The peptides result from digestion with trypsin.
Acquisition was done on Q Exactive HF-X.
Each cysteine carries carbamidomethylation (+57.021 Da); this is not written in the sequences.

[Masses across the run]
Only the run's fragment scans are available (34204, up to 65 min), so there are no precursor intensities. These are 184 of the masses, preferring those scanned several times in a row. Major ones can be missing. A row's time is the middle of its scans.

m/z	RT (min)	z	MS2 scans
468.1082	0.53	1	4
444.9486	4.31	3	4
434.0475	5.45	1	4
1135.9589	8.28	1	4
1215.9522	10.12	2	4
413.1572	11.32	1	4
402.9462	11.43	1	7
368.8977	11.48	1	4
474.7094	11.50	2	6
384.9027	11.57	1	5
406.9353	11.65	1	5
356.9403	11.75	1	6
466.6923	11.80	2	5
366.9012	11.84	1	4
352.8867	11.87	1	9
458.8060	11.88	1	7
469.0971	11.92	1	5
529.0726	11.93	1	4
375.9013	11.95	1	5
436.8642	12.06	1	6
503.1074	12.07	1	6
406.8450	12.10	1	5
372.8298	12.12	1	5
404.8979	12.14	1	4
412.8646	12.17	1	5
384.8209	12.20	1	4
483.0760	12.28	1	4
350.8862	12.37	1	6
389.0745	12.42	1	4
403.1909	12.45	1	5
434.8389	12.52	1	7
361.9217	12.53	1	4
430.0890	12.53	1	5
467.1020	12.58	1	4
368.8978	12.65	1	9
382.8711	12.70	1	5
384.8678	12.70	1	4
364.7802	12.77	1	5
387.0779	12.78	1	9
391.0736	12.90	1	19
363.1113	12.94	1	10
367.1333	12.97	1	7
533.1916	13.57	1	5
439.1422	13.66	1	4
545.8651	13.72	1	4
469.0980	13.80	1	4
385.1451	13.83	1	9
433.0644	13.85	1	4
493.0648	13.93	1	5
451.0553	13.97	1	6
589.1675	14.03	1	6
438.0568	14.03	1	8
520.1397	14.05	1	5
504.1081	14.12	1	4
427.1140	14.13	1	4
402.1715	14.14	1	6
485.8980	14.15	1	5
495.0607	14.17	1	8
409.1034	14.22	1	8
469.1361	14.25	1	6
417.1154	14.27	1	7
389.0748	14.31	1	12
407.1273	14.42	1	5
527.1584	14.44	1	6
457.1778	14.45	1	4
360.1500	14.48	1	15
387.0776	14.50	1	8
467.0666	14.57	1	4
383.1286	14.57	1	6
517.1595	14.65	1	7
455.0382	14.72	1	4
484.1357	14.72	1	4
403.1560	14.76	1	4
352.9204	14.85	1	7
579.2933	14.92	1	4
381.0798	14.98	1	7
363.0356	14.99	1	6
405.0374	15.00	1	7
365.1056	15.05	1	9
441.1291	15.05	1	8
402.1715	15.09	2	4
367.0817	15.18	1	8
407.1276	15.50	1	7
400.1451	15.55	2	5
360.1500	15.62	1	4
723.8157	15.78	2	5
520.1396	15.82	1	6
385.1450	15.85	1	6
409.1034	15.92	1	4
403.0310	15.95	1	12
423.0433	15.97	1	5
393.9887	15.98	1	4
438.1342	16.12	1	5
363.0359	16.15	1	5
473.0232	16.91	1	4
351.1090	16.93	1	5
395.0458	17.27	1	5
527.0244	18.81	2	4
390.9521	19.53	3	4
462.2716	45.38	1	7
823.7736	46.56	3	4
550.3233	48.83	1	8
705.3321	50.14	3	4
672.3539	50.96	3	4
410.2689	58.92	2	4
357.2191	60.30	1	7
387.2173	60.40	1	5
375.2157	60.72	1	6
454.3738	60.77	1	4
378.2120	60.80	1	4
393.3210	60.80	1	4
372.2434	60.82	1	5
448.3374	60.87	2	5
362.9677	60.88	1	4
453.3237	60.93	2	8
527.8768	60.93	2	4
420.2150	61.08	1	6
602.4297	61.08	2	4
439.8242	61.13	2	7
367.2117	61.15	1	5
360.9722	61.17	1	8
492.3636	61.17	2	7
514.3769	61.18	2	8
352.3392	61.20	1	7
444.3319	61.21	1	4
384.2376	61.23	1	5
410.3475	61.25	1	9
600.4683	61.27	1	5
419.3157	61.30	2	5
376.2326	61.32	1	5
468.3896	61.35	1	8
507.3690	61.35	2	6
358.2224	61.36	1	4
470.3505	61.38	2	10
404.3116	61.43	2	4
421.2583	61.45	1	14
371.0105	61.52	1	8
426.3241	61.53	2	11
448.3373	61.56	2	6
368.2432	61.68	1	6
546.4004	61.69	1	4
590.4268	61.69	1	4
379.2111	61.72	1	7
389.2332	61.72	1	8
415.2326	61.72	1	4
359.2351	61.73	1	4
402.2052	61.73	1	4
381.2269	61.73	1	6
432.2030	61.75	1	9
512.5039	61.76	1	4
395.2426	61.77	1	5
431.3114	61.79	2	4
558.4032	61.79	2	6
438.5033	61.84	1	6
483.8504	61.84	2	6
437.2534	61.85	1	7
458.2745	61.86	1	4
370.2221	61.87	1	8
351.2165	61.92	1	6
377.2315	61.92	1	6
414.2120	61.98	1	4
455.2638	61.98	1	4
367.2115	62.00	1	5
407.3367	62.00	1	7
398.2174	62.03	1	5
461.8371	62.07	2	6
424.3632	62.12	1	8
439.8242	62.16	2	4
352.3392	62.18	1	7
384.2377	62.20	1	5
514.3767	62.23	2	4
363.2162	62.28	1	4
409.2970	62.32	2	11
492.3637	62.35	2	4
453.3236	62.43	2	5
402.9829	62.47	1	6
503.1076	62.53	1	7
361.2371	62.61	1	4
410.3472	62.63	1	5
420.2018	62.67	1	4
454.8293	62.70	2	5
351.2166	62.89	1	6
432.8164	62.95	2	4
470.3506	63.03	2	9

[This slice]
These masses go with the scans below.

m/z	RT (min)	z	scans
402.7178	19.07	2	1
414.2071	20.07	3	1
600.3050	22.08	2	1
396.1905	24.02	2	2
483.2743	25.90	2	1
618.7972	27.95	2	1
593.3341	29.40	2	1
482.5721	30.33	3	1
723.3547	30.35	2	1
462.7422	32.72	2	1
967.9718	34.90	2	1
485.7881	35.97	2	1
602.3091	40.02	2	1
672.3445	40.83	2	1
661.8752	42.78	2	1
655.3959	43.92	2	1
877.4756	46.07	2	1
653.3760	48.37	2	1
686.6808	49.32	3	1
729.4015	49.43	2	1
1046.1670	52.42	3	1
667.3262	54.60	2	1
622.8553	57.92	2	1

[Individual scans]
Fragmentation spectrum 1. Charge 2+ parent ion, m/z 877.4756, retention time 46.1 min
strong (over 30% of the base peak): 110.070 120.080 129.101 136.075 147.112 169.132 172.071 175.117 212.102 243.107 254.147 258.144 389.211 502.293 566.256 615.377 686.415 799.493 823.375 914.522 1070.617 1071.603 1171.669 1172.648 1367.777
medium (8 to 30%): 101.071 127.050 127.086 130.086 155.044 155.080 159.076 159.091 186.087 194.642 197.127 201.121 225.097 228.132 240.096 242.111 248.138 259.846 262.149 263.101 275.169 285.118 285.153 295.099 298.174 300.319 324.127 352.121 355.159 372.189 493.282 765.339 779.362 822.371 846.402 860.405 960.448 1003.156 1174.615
Assignment: GNASGPVTGVDLALLNQK [0.99]
Identified fragments:
Imm-Q: 101.071
GP-CO internal: 127.086
y1-H2O: 129.101
y1-NH3: 130.086
y1: 147.112
b2-NH3: 155.044
GP internal: 155.080
AS internal: 159.076
PV-CO internal: 169.132
b2: 172.071
NA internal: 186.087
PV internal: 197.127
VT internal: 201.121
b3-H2O: 225.097
LN internal: 228.132
SGP internal: 242.111
b3: 243.107
GPV internal: 254.147
y2-NH3: 258.144
y2: 275.169
PVT internal: 298.174
y3-NH3: 372.189
y3: 389.211
y4: 502.293
b7-NH3: 566.256
y5: 615.377
y6: 686.415
y7: 799.493
y8: 914.522
y10: 1070.617
y11: 1171.669
y13: 1367.777

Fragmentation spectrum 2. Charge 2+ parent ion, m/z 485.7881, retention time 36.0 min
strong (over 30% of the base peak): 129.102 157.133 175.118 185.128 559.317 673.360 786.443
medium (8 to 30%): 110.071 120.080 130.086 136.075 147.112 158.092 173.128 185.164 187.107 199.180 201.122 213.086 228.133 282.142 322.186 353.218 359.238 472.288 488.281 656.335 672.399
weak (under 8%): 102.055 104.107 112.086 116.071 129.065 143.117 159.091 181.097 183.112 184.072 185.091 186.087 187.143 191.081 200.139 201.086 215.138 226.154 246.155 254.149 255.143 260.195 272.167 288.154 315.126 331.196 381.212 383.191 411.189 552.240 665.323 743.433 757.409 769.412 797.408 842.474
Assignment: ALINAELAR [0.99]
Identified fragments:
Imm-E: 102.055
Imm-R-NH3: 112.086
a2: 157.133
y1-NH3: 158.092
y1: 175.118
b2: 185.128
NA internal: 186.087
IN-CO internal: 200.139
AE internal: 201.086
IN internal: 228.133
y2: 246.155
NAE internal: 315.126
y3: 359.238
y4: 488.281
y5: 559.317
y6-NH3: 656.335
y6: 673.360
y7-NH3: 769.412
y7: 786.443

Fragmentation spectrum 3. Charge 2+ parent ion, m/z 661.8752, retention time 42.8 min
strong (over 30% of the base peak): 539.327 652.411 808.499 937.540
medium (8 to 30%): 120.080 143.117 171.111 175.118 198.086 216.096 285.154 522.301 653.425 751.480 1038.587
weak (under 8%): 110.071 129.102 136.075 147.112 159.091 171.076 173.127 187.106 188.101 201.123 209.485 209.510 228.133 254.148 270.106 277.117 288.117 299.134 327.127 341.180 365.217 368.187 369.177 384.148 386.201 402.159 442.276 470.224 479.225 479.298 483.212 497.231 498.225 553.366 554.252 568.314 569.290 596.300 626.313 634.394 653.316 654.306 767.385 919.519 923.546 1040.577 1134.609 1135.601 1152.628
Assignment: GLNTEGVLPGPLR [0.99]
Identified fragments:
a2: 143.117
b2: 171.111
y1: 175.118
NT-CO internal: 188.101
NT-H2O internal: 198.086
NT internal: 216.096
LN internal: 228.133
TEG-H2O internal: 270.106
b3: 285.154
TEG internal: 288.117
LPGP internal: 365.217
b4-H2O: 368.187
b4-NH3: 369.177
b4: 386.201
NTEG internal: 402.159
y4: 442.276
b5-H2O: 497.231
y5-NH3: 522.301
y5: 539.327
b6-H2O: 554.252
y6: 652.411
b7-H2O: 653.316
b7-NH3: 654.306
y7: 751.480
b8-NH3: 767.385
y8: 808.499
y9: 937.540
y10: 1038.587
y11-NH3: 1135.601
y11: 1152.628

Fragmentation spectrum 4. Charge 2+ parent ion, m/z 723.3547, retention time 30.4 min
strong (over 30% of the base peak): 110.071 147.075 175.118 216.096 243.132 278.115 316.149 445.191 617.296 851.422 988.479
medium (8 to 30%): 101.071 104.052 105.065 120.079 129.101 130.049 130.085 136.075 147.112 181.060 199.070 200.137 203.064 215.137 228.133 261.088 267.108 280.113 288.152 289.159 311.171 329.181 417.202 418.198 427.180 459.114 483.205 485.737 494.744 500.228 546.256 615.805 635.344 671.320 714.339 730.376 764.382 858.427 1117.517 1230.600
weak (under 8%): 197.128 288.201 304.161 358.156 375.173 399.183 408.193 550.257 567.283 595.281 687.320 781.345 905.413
Assignment: SQLEHSEAFIER [0.99]
Identified fragments:
Imm-Q: 101.071
Imm-H: 110.071
Imm-F: 120.079
y1: 175.118
b2-NH3: 199.070
LE-CO internal: 215.137
b2: 216.096
LE internal: 243.132
EH internal: 267.108
y2: 304.161
b3-H2O: 311.171
b3: 329.181
y8-H2O^2+: 485.737
y8^2+: 494.744
y9-H2O^2+: 550.257
a5: 567.283
b5: 595.281
y10^2+: 615.805
y5: 635.344
y11-NH3^2+: 671.320
p-H2O^2+: 714.339
y6: 764.382
y7: 851.422
y8: 988.479
y9: 1117.517
y10: 1230.600

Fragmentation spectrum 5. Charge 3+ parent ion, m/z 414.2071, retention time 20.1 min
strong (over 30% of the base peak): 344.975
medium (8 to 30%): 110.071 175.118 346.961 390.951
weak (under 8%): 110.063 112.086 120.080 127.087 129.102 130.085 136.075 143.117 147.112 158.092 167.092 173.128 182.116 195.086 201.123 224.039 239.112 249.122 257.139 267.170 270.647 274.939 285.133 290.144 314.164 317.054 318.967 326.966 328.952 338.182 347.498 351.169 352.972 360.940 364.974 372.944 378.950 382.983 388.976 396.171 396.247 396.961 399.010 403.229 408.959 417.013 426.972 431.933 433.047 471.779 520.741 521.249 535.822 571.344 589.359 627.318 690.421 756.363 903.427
Assignment: VTHFESHIDR [0.99]
Identified fragments:
Imm-H: 110.071
Imm-R-NH3: 112.086
Imm-F: 120.080
y1-NH3: 158.092
a2: 173.128
y1: 175.118
b2: 201.123
y4^2+: 270.647
y2: 290.144
y5^2+: 314.164
b3: 338.182
y8^3+: 347.498
b6^2+: 351.169
y3: 403.229
y8^2+: 520.741
y5: 627.318
y6: 756.363
y7: 903.427

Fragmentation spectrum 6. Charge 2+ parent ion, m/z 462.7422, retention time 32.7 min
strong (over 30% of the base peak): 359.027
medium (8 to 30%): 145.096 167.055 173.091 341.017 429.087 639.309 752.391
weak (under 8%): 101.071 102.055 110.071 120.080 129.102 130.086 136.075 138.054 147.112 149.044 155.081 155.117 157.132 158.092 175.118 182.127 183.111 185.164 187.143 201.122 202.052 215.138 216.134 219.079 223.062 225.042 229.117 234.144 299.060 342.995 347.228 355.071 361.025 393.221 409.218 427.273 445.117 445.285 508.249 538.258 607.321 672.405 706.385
Assignment: TALTEFSR [0.99]
Identified fragments:
Imm-E: 102.055
Imm-F: 120.080
a2: 145.096
b2-H2O: 155.081
y1-NH3: 158.092
b2: 173.091
y1: 175.118
y3: 409.218
y4: 538.258
y5: 639.309
y6: 752.391

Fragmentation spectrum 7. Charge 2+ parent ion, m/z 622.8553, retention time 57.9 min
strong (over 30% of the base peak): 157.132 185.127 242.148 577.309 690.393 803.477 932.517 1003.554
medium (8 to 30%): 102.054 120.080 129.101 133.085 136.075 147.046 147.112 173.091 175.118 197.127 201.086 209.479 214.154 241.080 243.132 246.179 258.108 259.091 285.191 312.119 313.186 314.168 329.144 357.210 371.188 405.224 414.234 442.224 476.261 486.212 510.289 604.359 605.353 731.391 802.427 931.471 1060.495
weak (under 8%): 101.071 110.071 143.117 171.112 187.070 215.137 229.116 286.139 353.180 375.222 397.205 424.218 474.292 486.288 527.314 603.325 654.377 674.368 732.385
Assignment: AGIAEILTAMVR [0.99]
Identified fragments:
a2: 101.071
Imm-E: 102.054
GI-CO internal: 143.117
IA-CO internal: 157.132
GI internal: 171.112
TA internal: 173.091
y1: 175.118
IA internal: 185.127
LT-H2O internal: 197.127
AE internal: 201.086
a3: 214.154
LT internal: 215.137
b3: 242.148
EI internal: 243.132
a4: 285.191
b4: 313.186
IAE internal: 314.168
GIAE internal: 371.188
y3: 405.224
a5: 414.234
b5-H2O: 424.218
b5: 442.224
y4: 476.261
y5: 577.309
y6: 690.393
y7: 803.477
y8: 932.517
y9: 1003.554

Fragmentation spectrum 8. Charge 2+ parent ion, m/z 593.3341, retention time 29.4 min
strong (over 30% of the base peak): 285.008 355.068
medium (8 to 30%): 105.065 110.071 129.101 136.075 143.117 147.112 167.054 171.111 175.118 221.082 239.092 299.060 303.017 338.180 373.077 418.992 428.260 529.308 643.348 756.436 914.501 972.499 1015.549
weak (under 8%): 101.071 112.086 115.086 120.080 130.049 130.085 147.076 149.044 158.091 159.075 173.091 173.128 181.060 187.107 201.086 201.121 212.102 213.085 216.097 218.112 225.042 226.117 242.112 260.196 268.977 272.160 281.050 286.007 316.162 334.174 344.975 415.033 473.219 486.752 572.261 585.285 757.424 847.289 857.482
Assignment: AVTGTLNTPVGR [0.99]
Identified fragments:
Imm-R-NH3: 112.086
a2: 143.117
y1-NH3: 158.091
b2: 171.111
y1: 175.118
b3: 272.160
y4: 428.260
y5: 529.308
y6: 643.348
y7: 756.436
y8: 857.482
y9: 914.501
y10: 1015.549

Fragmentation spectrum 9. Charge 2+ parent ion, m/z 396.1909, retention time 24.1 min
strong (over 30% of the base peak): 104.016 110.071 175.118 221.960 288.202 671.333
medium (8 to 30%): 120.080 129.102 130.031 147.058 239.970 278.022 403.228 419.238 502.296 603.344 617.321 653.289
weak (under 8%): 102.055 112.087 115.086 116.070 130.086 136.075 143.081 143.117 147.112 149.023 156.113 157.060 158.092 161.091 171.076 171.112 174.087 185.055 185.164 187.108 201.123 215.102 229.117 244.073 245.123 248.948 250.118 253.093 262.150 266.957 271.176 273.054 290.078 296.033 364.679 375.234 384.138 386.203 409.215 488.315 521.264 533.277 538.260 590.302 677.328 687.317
Assignment: NSGNPFR [0.80]
Identified fragments:
Imm-R-NH3: 112.087
Imm-F: 120.080
y1-NH3: 158.092
a2: 174.087
y1: 175.118
b2-NH3: 185.055
y3: 419.238
y4: 533.277
y5: 590.302
y6: 677.328

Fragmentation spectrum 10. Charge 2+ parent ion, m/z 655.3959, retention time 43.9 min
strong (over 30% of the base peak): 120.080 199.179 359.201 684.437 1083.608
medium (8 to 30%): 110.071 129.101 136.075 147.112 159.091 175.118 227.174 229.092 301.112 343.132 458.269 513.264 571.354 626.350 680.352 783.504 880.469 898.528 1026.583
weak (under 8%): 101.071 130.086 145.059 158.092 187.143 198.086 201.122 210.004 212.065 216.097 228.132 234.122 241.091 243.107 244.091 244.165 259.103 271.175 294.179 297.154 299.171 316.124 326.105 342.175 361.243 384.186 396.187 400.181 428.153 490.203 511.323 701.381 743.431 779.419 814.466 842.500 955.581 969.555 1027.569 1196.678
Assignment: IIGGADVILVPSR [0.99]
Identified fragments:
y1-NH3: 158.092
y1: 175.118
a2: 199.179
b2: 227.174
IGG internal: 228.132
GAD internal: 244.091
IGGA internal: 299.171
GGAD internal: 301.112
y3-NH3: 342.175
y3: 359.201
y4: 458.269
y5: 571.354
b7: 626.350
y6: 684.437
y7: 783.504
y8: 898.528
y10: 1026.583
y11: 1083.608

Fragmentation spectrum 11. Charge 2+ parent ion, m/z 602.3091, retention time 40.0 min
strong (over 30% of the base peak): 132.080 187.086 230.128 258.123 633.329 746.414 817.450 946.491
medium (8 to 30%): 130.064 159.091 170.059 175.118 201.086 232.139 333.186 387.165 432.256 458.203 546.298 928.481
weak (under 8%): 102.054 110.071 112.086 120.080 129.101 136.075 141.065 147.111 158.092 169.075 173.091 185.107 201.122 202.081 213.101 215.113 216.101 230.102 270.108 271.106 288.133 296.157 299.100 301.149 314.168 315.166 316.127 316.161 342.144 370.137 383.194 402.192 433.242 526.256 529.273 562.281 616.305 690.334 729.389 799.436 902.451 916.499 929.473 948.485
Assignment: AWEALSNVTGR [0.99]
Identified fragments:
Imm-E: 102.054
Imm-R-NH3: 112.086
y1-NH3: 158.092
Imm-W: 159.091
EA-CO internal: 173.091
y1: 175.118
EA internal: 201.086
LS internal: 201.122
SN internal: 202.081
y2-NH3: 215.113
a2: 230.128
y2: 232.139
b2: 258.123
WE-CO internal: 288.133
EAL-H2O internal: 296.157
SNV internal: 301.149
EAL internal: 314.168
LSN internal: 315.166
WE internal: 316.127
y3-NH3: 316.161
y3: 333.186
b3: 387.165
y4: 432.256
b4: 458.203
y5-NH3: 529.273
y5: 546.298
y6-NH3: 616.305
y6: 633.329
y7-NH3: 729.389
y7: 746.414
y8-H2O: 799.436
y8: 817.450
y9-H2O: 928.481
y9-NH3: 929.473
y9: 946.491

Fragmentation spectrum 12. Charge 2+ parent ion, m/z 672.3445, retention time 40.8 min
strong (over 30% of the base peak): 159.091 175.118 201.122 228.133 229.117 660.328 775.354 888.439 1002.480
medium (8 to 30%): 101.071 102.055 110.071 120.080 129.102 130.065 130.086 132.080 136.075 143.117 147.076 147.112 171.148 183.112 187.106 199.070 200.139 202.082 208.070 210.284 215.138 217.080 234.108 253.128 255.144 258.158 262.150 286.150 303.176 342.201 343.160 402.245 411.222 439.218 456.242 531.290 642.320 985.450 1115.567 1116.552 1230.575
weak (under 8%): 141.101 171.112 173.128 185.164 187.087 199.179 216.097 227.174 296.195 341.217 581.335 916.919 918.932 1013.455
Assignment: LDINLDEEVQR [0.99]
Identified fragments:
Imm-Q: 101.071
Imm-E: 102.055
y1: 175.118
IN-CO internal: 200.139
a2: 201.122
IN internal: 228.133
b2: 229.117
y2-NH3: 286.150
y2: 303.176
INL internal: 341.217
b3: 342.201
DIN internal: 343.160
y3: 402.245
b4-NH3: 439.218
b4: 456.242
y4: 531.290
y5-H2O: 642.320
y5: 660.328
y6: 775.354
y7: 888.439
y8-NH3: 985.450
y8: 1002.480
y9: 1115.567

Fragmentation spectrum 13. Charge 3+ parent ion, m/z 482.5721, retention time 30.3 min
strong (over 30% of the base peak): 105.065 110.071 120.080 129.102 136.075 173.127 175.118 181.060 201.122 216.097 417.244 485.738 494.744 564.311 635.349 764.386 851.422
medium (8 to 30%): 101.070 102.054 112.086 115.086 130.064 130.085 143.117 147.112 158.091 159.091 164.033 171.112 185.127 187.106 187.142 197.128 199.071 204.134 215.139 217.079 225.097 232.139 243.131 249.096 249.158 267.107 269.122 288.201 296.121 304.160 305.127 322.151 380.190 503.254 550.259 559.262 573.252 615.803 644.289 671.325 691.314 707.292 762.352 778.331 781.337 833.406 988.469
Same neutral mass as scan 4, at another charge and at about the same time. Shared peaks include that scan's b2, y1, y2, y5, y6, y7, y8^2+ and y10^2+.
Assignment: SQLEHSEAFIER [0.99]
Identified fragments:
Imm-Q: 101.070
Imm-E: 102.054
Imm-H: 110.071
Imm-R-NH3: 112.086
Imm-F: 120.080
y1-NH3: 158.091
y1: 175.118
b2-NH3: 199.071
LE-CO internal: 215.139
b2: 216.097
SE internal: 217.079
HS internal: 225.097
LE internal: 243.131
EH-H2O internal: 249.096
EH internal: 267.107
y2: 304.160
LEH internal: 380.190
y3: 417.244
y8-H2O^2+: 485.738
y8^2+: 494.744
y9-H2O^2+: 550.259
y9^2+: 559.262
y4: 564.311
y10^2+: 615.803
y5: 635.349
y11-NH3^2+: 671.325
y6: 764.386
y7-H2O: 833.406
y7: 851.422

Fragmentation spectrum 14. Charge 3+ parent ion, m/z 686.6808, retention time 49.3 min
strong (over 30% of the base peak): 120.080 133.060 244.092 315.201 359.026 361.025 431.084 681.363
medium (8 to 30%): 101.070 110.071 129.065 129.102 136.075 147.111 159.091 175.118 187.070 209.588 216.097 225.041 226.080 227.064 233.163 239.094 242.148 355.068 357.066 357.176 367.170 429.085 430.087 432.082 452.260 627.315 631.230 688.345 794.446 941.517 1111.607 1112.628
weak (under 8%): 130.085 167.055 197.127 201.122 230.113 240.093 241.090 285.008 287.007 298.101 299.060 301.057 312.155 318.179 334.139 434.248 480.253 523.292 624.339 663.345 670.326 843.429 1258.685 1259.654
Assignment: DQLQEGEFGLFLGTAHPAK [0.99]
Identified fragments:
Imm-Q: 101.070
Imm-H: 110.071
Imm-F: 120.080
y1-H2O: 129.102
y1-NH3: 130.085
y1: 147.111
EG internal: 187.070
y2-NH3: 201.122
a2: 216.097
b2-H2O: 226.080
b2-NH3: 227.064
GTA internal: 230.113
QL internal: 242.148
b2: 244.092
y3: 315.201
FGL internal: 318.179
GEF internal: 334.139
b3: 357.176
GTAH internal: 367.170
y4-H2O: 434.248
y4: 452.260
y5: 523.292
y6: 624.339
y7-H2O: 663.345
y7: 681.363
y8: 794.446
y9: 941.517
y11: 1111.607
y12: 1258.685

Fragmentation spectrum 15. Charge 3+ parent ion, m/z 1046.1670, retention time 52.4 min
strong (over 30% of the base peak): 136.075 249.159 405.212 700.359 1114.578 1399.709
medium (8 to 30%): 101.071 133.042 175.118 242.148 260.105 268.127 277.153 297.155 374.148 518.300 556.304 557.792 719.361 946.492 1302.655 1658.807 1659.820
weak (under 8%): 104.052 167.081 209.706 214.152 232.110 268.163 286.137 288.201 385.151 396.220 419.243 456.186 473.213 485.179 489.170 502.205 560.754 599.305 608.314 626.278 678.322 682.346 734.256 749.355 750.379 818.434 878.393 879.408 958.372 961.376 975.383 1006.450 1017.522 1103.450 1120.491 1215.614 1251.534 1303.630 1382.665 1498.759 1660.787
Assignment: YLQLCAEQNMQVCVPSTPAQVYHMLR [0.99]
Identified fragments:
Imm-Q: 101.071
Imm-M: 104.052
Imm-C(cam): 133.042
Imm-Y: 136.075
y1: 175.118
LQ-CO internal: 214.152
MQ-CO internal: 232.110
LQ internal: 242.148
a2: 249.159
MQ internal: 260.105
PST-H2O internal: 268.127
b2: 277.153
PST internal: 286.137
y2: 288.201
PAQ internal: 297.155
QNM internal: 374.148
PAQV internal: 396.220
b3: 405.212
y3: 419.243
QLCA internal: 473.213
CAEQ internal: 489.170
QNMQ internal: 502.205
b4: 518.300
y4: 556.304
y9^2+: 557.792
y10-H2O^2+: 599.305
y10^2+: 608.314
b5: 678.322
y12^2+: 700.359
y5: 719.361
b6: 749.355
y6: 818.434
b7: 878.393
y7: 946.492
b8: 1006.450
y8: 1017.522
y9: 1114.578
b9: 1120.491
y10: 1215.614
b10: 1251.534
y11: 1302.655
y12-NH3: 1382.665
y12: 1399.709
y13: 1498.759
y14: 1658.807
y14 M+1: 1659.820

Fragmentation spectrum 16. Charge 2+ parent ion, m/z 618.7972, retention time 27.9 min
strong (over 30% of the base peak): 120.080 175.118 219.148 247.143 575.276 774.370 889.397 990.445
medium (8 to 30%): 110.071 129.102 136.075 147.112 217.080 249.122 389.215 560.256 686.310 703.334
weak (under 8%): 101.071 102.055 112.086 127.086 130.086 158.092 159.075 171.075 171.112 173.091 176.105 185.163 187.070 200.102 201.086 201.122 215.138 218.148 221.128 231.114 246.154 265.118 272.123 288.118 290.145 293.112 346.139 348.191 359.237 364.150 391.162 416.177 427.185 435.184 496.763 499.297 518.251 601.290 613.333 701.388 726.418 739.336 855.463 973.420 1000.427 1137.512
Assignment: VFTDAQGEVDR [0.99]
Identified fragments:
Imm-Q: 101.071
Imm-E: 102.055
Imm-R-NH3: 112.086
Imm-F: 120.080
y1-NH3: 158.092
DA-CO internal: 159.075
y1: 175.118
DA internal: 187.070
AQ internal: 200.102
TD internal: 217.080
a2: 219.148
FT-CO internal: 221.128
FT-H2O internal: 231.114
b2: 247.143
FT internal: 249.122
TDA internal: 288.118
y2: 290.145
FTD-H2O internal: 346.139
b3: 348.191
FTD internal: 364.150
y3: 389.215
TDAQ internal: 416.177
FTDA internal: 435.184
y4: 518.251
y10-H2O^2+: 560.256
y5: 575.276
y6-NH3: 686.310
y6: 703.334
y7: 774.370
y8: 889.397
y9-NH3: 973.420
y9: 990.445
y10: 1137.512

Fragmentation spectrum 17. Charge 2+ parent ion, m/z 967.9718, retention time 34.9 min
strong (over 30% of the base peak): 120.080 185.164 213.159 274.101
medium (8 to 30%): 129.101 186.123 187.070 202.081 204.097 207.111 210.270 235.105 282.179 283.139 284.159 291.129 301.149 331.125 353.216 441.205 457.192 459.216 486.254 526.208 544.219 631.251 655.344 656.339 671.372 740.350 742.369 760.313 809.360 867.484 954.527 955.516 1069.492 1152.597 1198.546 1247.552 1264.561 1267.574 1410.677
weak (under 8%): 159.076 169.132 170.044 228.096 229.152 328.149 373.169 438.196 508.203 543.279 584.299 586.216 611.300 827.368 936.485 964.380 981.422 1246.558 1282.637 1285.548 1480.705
Assignment: LVSADGKPVSPTEESFSNA [0.99]
Identified fragments:
Imm-F: 120.080
SA internal: 159.076
a2: 185.164
GK internal: 186.123
y2-NH3: 187.070
SN internal: 202.081
y2: 204.097
SF-CO internal: 207.111
b2: 213.159
SF internal: 235.105
y3-NH3: 274.101
b3-H2O: 282.179
PVS internal: 284.159
y3: 291.129
DGK internal: 301.149
PTE internal: 328.149
SADG internal: 331.125
b4-H2O: 353.216
VSAD internal: 373.169
y4: 438.196
PTEE internal: 457.192
b5: 486.254
y5-NH3: 508.203
b6: 543.279
PTEES internal: 544.219
PVSPTE internal: 611.300
b7: 671.372
y16-H2O^2+: 809.360
b9: 867.484
b10: 954.527
y9-NH3: 964.380
y9: 981.422
y12-H2O: 1246.558
y12-NH3: 1247.552
y12: 1264.561
b15-NH3: 1480.705

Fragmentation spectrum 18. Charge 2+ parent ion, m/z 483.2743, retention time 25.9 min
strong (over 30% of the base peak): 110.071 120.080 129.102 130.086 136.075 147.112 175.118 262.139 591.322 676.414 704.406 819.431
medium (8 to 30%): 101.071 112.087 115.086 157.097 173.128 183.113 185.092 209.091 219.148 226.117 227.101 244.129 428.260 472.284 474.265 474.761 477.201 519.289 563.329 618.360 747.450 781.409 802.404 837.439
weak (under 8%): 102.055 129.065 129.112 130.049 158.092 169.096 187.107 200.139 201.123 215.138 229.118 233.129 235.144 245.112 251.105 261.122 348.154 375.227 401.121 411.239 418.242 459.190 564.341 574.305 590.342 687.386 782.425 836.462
Assignment: unassigned

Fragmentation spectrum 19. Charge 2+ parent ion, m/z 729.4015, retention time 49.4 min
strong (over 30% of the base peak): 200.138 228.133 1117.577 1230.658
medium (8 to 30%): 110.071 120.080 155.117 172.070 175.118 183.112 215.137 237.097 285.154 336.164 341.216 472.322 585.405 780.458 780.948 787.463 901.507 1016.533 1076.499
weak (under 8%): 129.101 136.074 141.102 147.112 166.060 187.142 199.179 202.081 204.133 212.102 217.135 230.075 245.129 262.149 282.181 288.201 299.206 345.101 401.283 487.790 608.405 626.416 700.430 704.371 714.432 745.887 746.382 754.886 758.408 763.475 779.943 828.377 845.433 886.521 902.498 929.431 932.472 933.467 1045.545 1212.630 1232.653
Assignment: NILTDNSDIALLR [0.99]
Identified fragments:
y1: 175.118
LT-CO internal: 187.142
a2: 200.138
NS internal: 202.081
LT internal: 215.137
b2: 228.133
DN internal: 230.075
y2: 288.201
b3: 341.216
y3: 401.283
y4: 472.322
y5: 585.405
y6: 700.430
y7: 787.463
y8: 901.507
y9: 1016.533
y10: 1117.577
y11: 1230.658

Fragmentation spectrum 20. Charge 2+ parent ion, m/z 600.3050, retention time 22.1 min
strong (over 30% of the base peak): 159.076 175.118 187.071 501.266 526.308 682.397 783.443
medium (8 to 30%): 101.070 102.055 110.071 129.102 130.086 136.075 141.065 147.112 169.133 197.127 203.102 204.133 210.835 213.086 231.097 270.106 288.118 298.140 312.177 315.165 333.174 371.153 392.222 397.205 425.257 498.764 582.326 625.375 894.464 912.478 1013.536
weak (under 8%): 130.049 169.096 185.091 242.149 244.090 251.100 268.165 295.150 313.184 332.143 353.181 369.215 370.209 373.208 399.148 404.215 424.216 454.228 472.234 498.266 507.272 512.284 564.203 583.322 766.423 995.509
Assignment: GETETGVTLHR [0.99]
Identified fragments:
Imm-E: 102.055
Imm-H: 110.071
a2: 159.076
y1: 175.118
b2: 187.071
ET-CO internal: 203.102
ET-H2O internal: 213.086
ET internal: 231.097
b3-H2O: 270.106
b3: 288.118
y2-NH3: 295.150
y2: 312.177
TET internal: 332.143
y7^2+: 392.222
b4-H2O: 399.148
y3: 425.257
y9-H2O^2+: 498.266
y9-NH3^2+: 498.764
y9^2+: 507.272
y4: 526.308
y5: 625.375
y6: 682.397
y7-NH3: 766.423
y7: 783.443
y8-H2O: 894.464
y8: 912.478
y9-H2O: 995.509
y9: 1013.536

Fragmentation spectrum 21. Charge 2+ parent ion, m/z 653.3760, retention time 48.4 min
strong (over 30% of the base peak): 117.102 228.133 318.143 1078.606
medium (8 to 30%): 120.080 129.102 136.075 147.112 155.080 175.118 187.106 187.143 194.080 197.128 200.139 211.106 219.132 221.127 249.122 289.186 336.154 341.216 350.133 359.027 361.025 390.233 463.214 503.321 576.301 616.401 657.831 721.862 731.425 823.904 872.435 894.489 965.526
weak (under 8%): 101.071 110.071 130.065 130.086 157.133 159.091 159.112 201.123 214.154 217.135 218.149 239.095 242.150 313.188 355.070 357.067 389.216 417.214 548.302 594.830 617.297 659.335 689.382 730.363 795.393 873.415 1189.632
Assignment: VQLAYDLLTAAK [0.99]
Identified fragments:
Imm-Q: 101.071
y1-H2O: 129.102
y1-NH3: 130.086
Imm-Y: 136.075
y1: 147.112
a2: 200.139
y2-NH3: 201.123
b2-NH3: 211.106
QL-CO internal: 214.154
y2: 218.149
b2: 228.133
QL internal: 242.150
y3: 289.186
QLA internal: 313.188
b3: 341.216
AYD internal: 350.133
y4: 390.233
LAYD internal: 463.214
y5: 503.321
y11-H2O^2+: 594.830
y6: 616.401
y7: 731.425
y8: 894.489
y9: 965.526
y10: 1078.606
y11-NH3: 1189.632

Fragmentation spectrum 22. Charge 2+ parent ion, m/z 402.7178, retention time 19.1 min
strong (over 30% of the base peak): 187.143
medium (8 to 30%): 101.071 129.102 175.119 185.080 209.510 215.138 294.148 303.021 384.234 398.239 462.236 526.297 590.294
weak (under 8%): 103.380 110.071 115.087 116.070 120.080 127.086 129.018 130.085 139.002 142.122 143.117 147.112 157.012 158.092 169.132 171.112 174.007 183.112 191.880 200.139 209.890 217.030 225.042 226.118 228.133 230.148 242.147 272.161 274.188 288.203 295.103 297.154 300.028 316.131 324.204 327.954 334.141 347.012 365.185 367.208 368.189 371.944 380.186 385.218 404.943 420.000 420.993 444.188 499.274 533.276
Assignment: TLGAPAM[Oxidation]K [0.99]
Identified fragments:
y1-H2O: 129.102
y1-NH3: 130.085
y1: 147.112
a2: 187.143
b2: 215.138
GAP internal: 226.118
y2-CH4SO: 230.148
LGA internal: 242.147
b3: 272.161
y2: 294.148
GAPA internal: 297.154
PAM[Oxidation] internal: 316.131
y3: 365.185
y4-CH4SO: 398.239
y4: 462.236
y6-CH4SO: 526.297
y5: 533.276
y6: 590.294

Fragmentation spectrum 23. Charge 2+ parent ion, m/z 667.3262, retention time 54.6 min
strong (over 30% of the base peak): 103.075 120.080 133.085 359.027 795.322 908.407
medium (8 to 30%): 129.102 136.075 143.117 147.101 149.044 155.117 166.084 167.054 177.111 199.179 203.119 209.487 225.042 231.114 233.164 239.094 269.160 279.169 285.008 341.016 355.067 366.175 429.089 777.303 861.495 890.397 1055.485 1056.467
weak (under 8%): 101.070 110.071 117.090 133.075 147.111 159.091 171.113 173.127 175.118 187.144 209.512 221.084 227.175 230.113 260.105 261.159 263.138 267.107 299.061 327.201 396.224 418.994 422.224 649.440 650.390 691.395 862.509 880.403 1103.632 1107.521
Assignment: EHVGEENIFIF [0.99]
Identified fragments:
Imm-H: 110.071
Imm-F: 120.080
y1: 166.084
y2-H2O: 261.159
b2: 267.107
y2: 279.169
b3: 366.175
b7-H2O: 777.303
b7: 795.322
b8-H2O: 890.397
b8: 908.407
b9: 1055.485

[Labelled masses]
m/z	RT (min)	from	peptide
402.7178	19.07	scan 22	TLGAPAM[Oxidation]K
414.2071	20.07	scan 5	VTHFESHIDR
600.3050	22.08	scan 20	GETETGVTLHR
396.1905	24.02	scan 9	NSGNPFR (uncertain)
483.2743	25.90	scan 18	unknown
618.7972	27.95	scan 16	VFTDAQGEVDR
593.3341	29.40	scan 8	AVTGTLNTPVGR
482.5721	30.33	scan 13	SQLEHSEAFIER
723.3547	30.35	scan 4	SQLEHSEAFIER
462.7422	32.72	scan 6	TALTEFSR
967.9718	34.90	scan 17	LVSADGKPVSPTEESFSNA
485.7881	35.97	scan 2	ALINAELAR
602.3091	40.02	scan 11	AWEALSNVTGR
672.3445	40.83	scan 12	LDINLDEEVQR
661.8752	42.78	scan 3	GLNTEGVLPGPLR
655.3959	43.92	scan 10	IIGGADVILVPSR
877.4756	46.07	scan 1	GNASGPVTGVDLALLNQK
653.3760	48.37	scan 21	VQLAYDLLTAAK
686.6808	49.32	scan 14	DQLQEGEFGLFLGTAHPAK
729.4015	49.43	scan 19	NILTDNSDIALLR
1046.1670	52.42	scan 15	YLQLCAEQNMQVCVPSTPAQVYHMLR
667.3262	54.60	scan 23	EHVGEENIFIF
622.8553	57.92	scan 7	AGIAEILTAMVR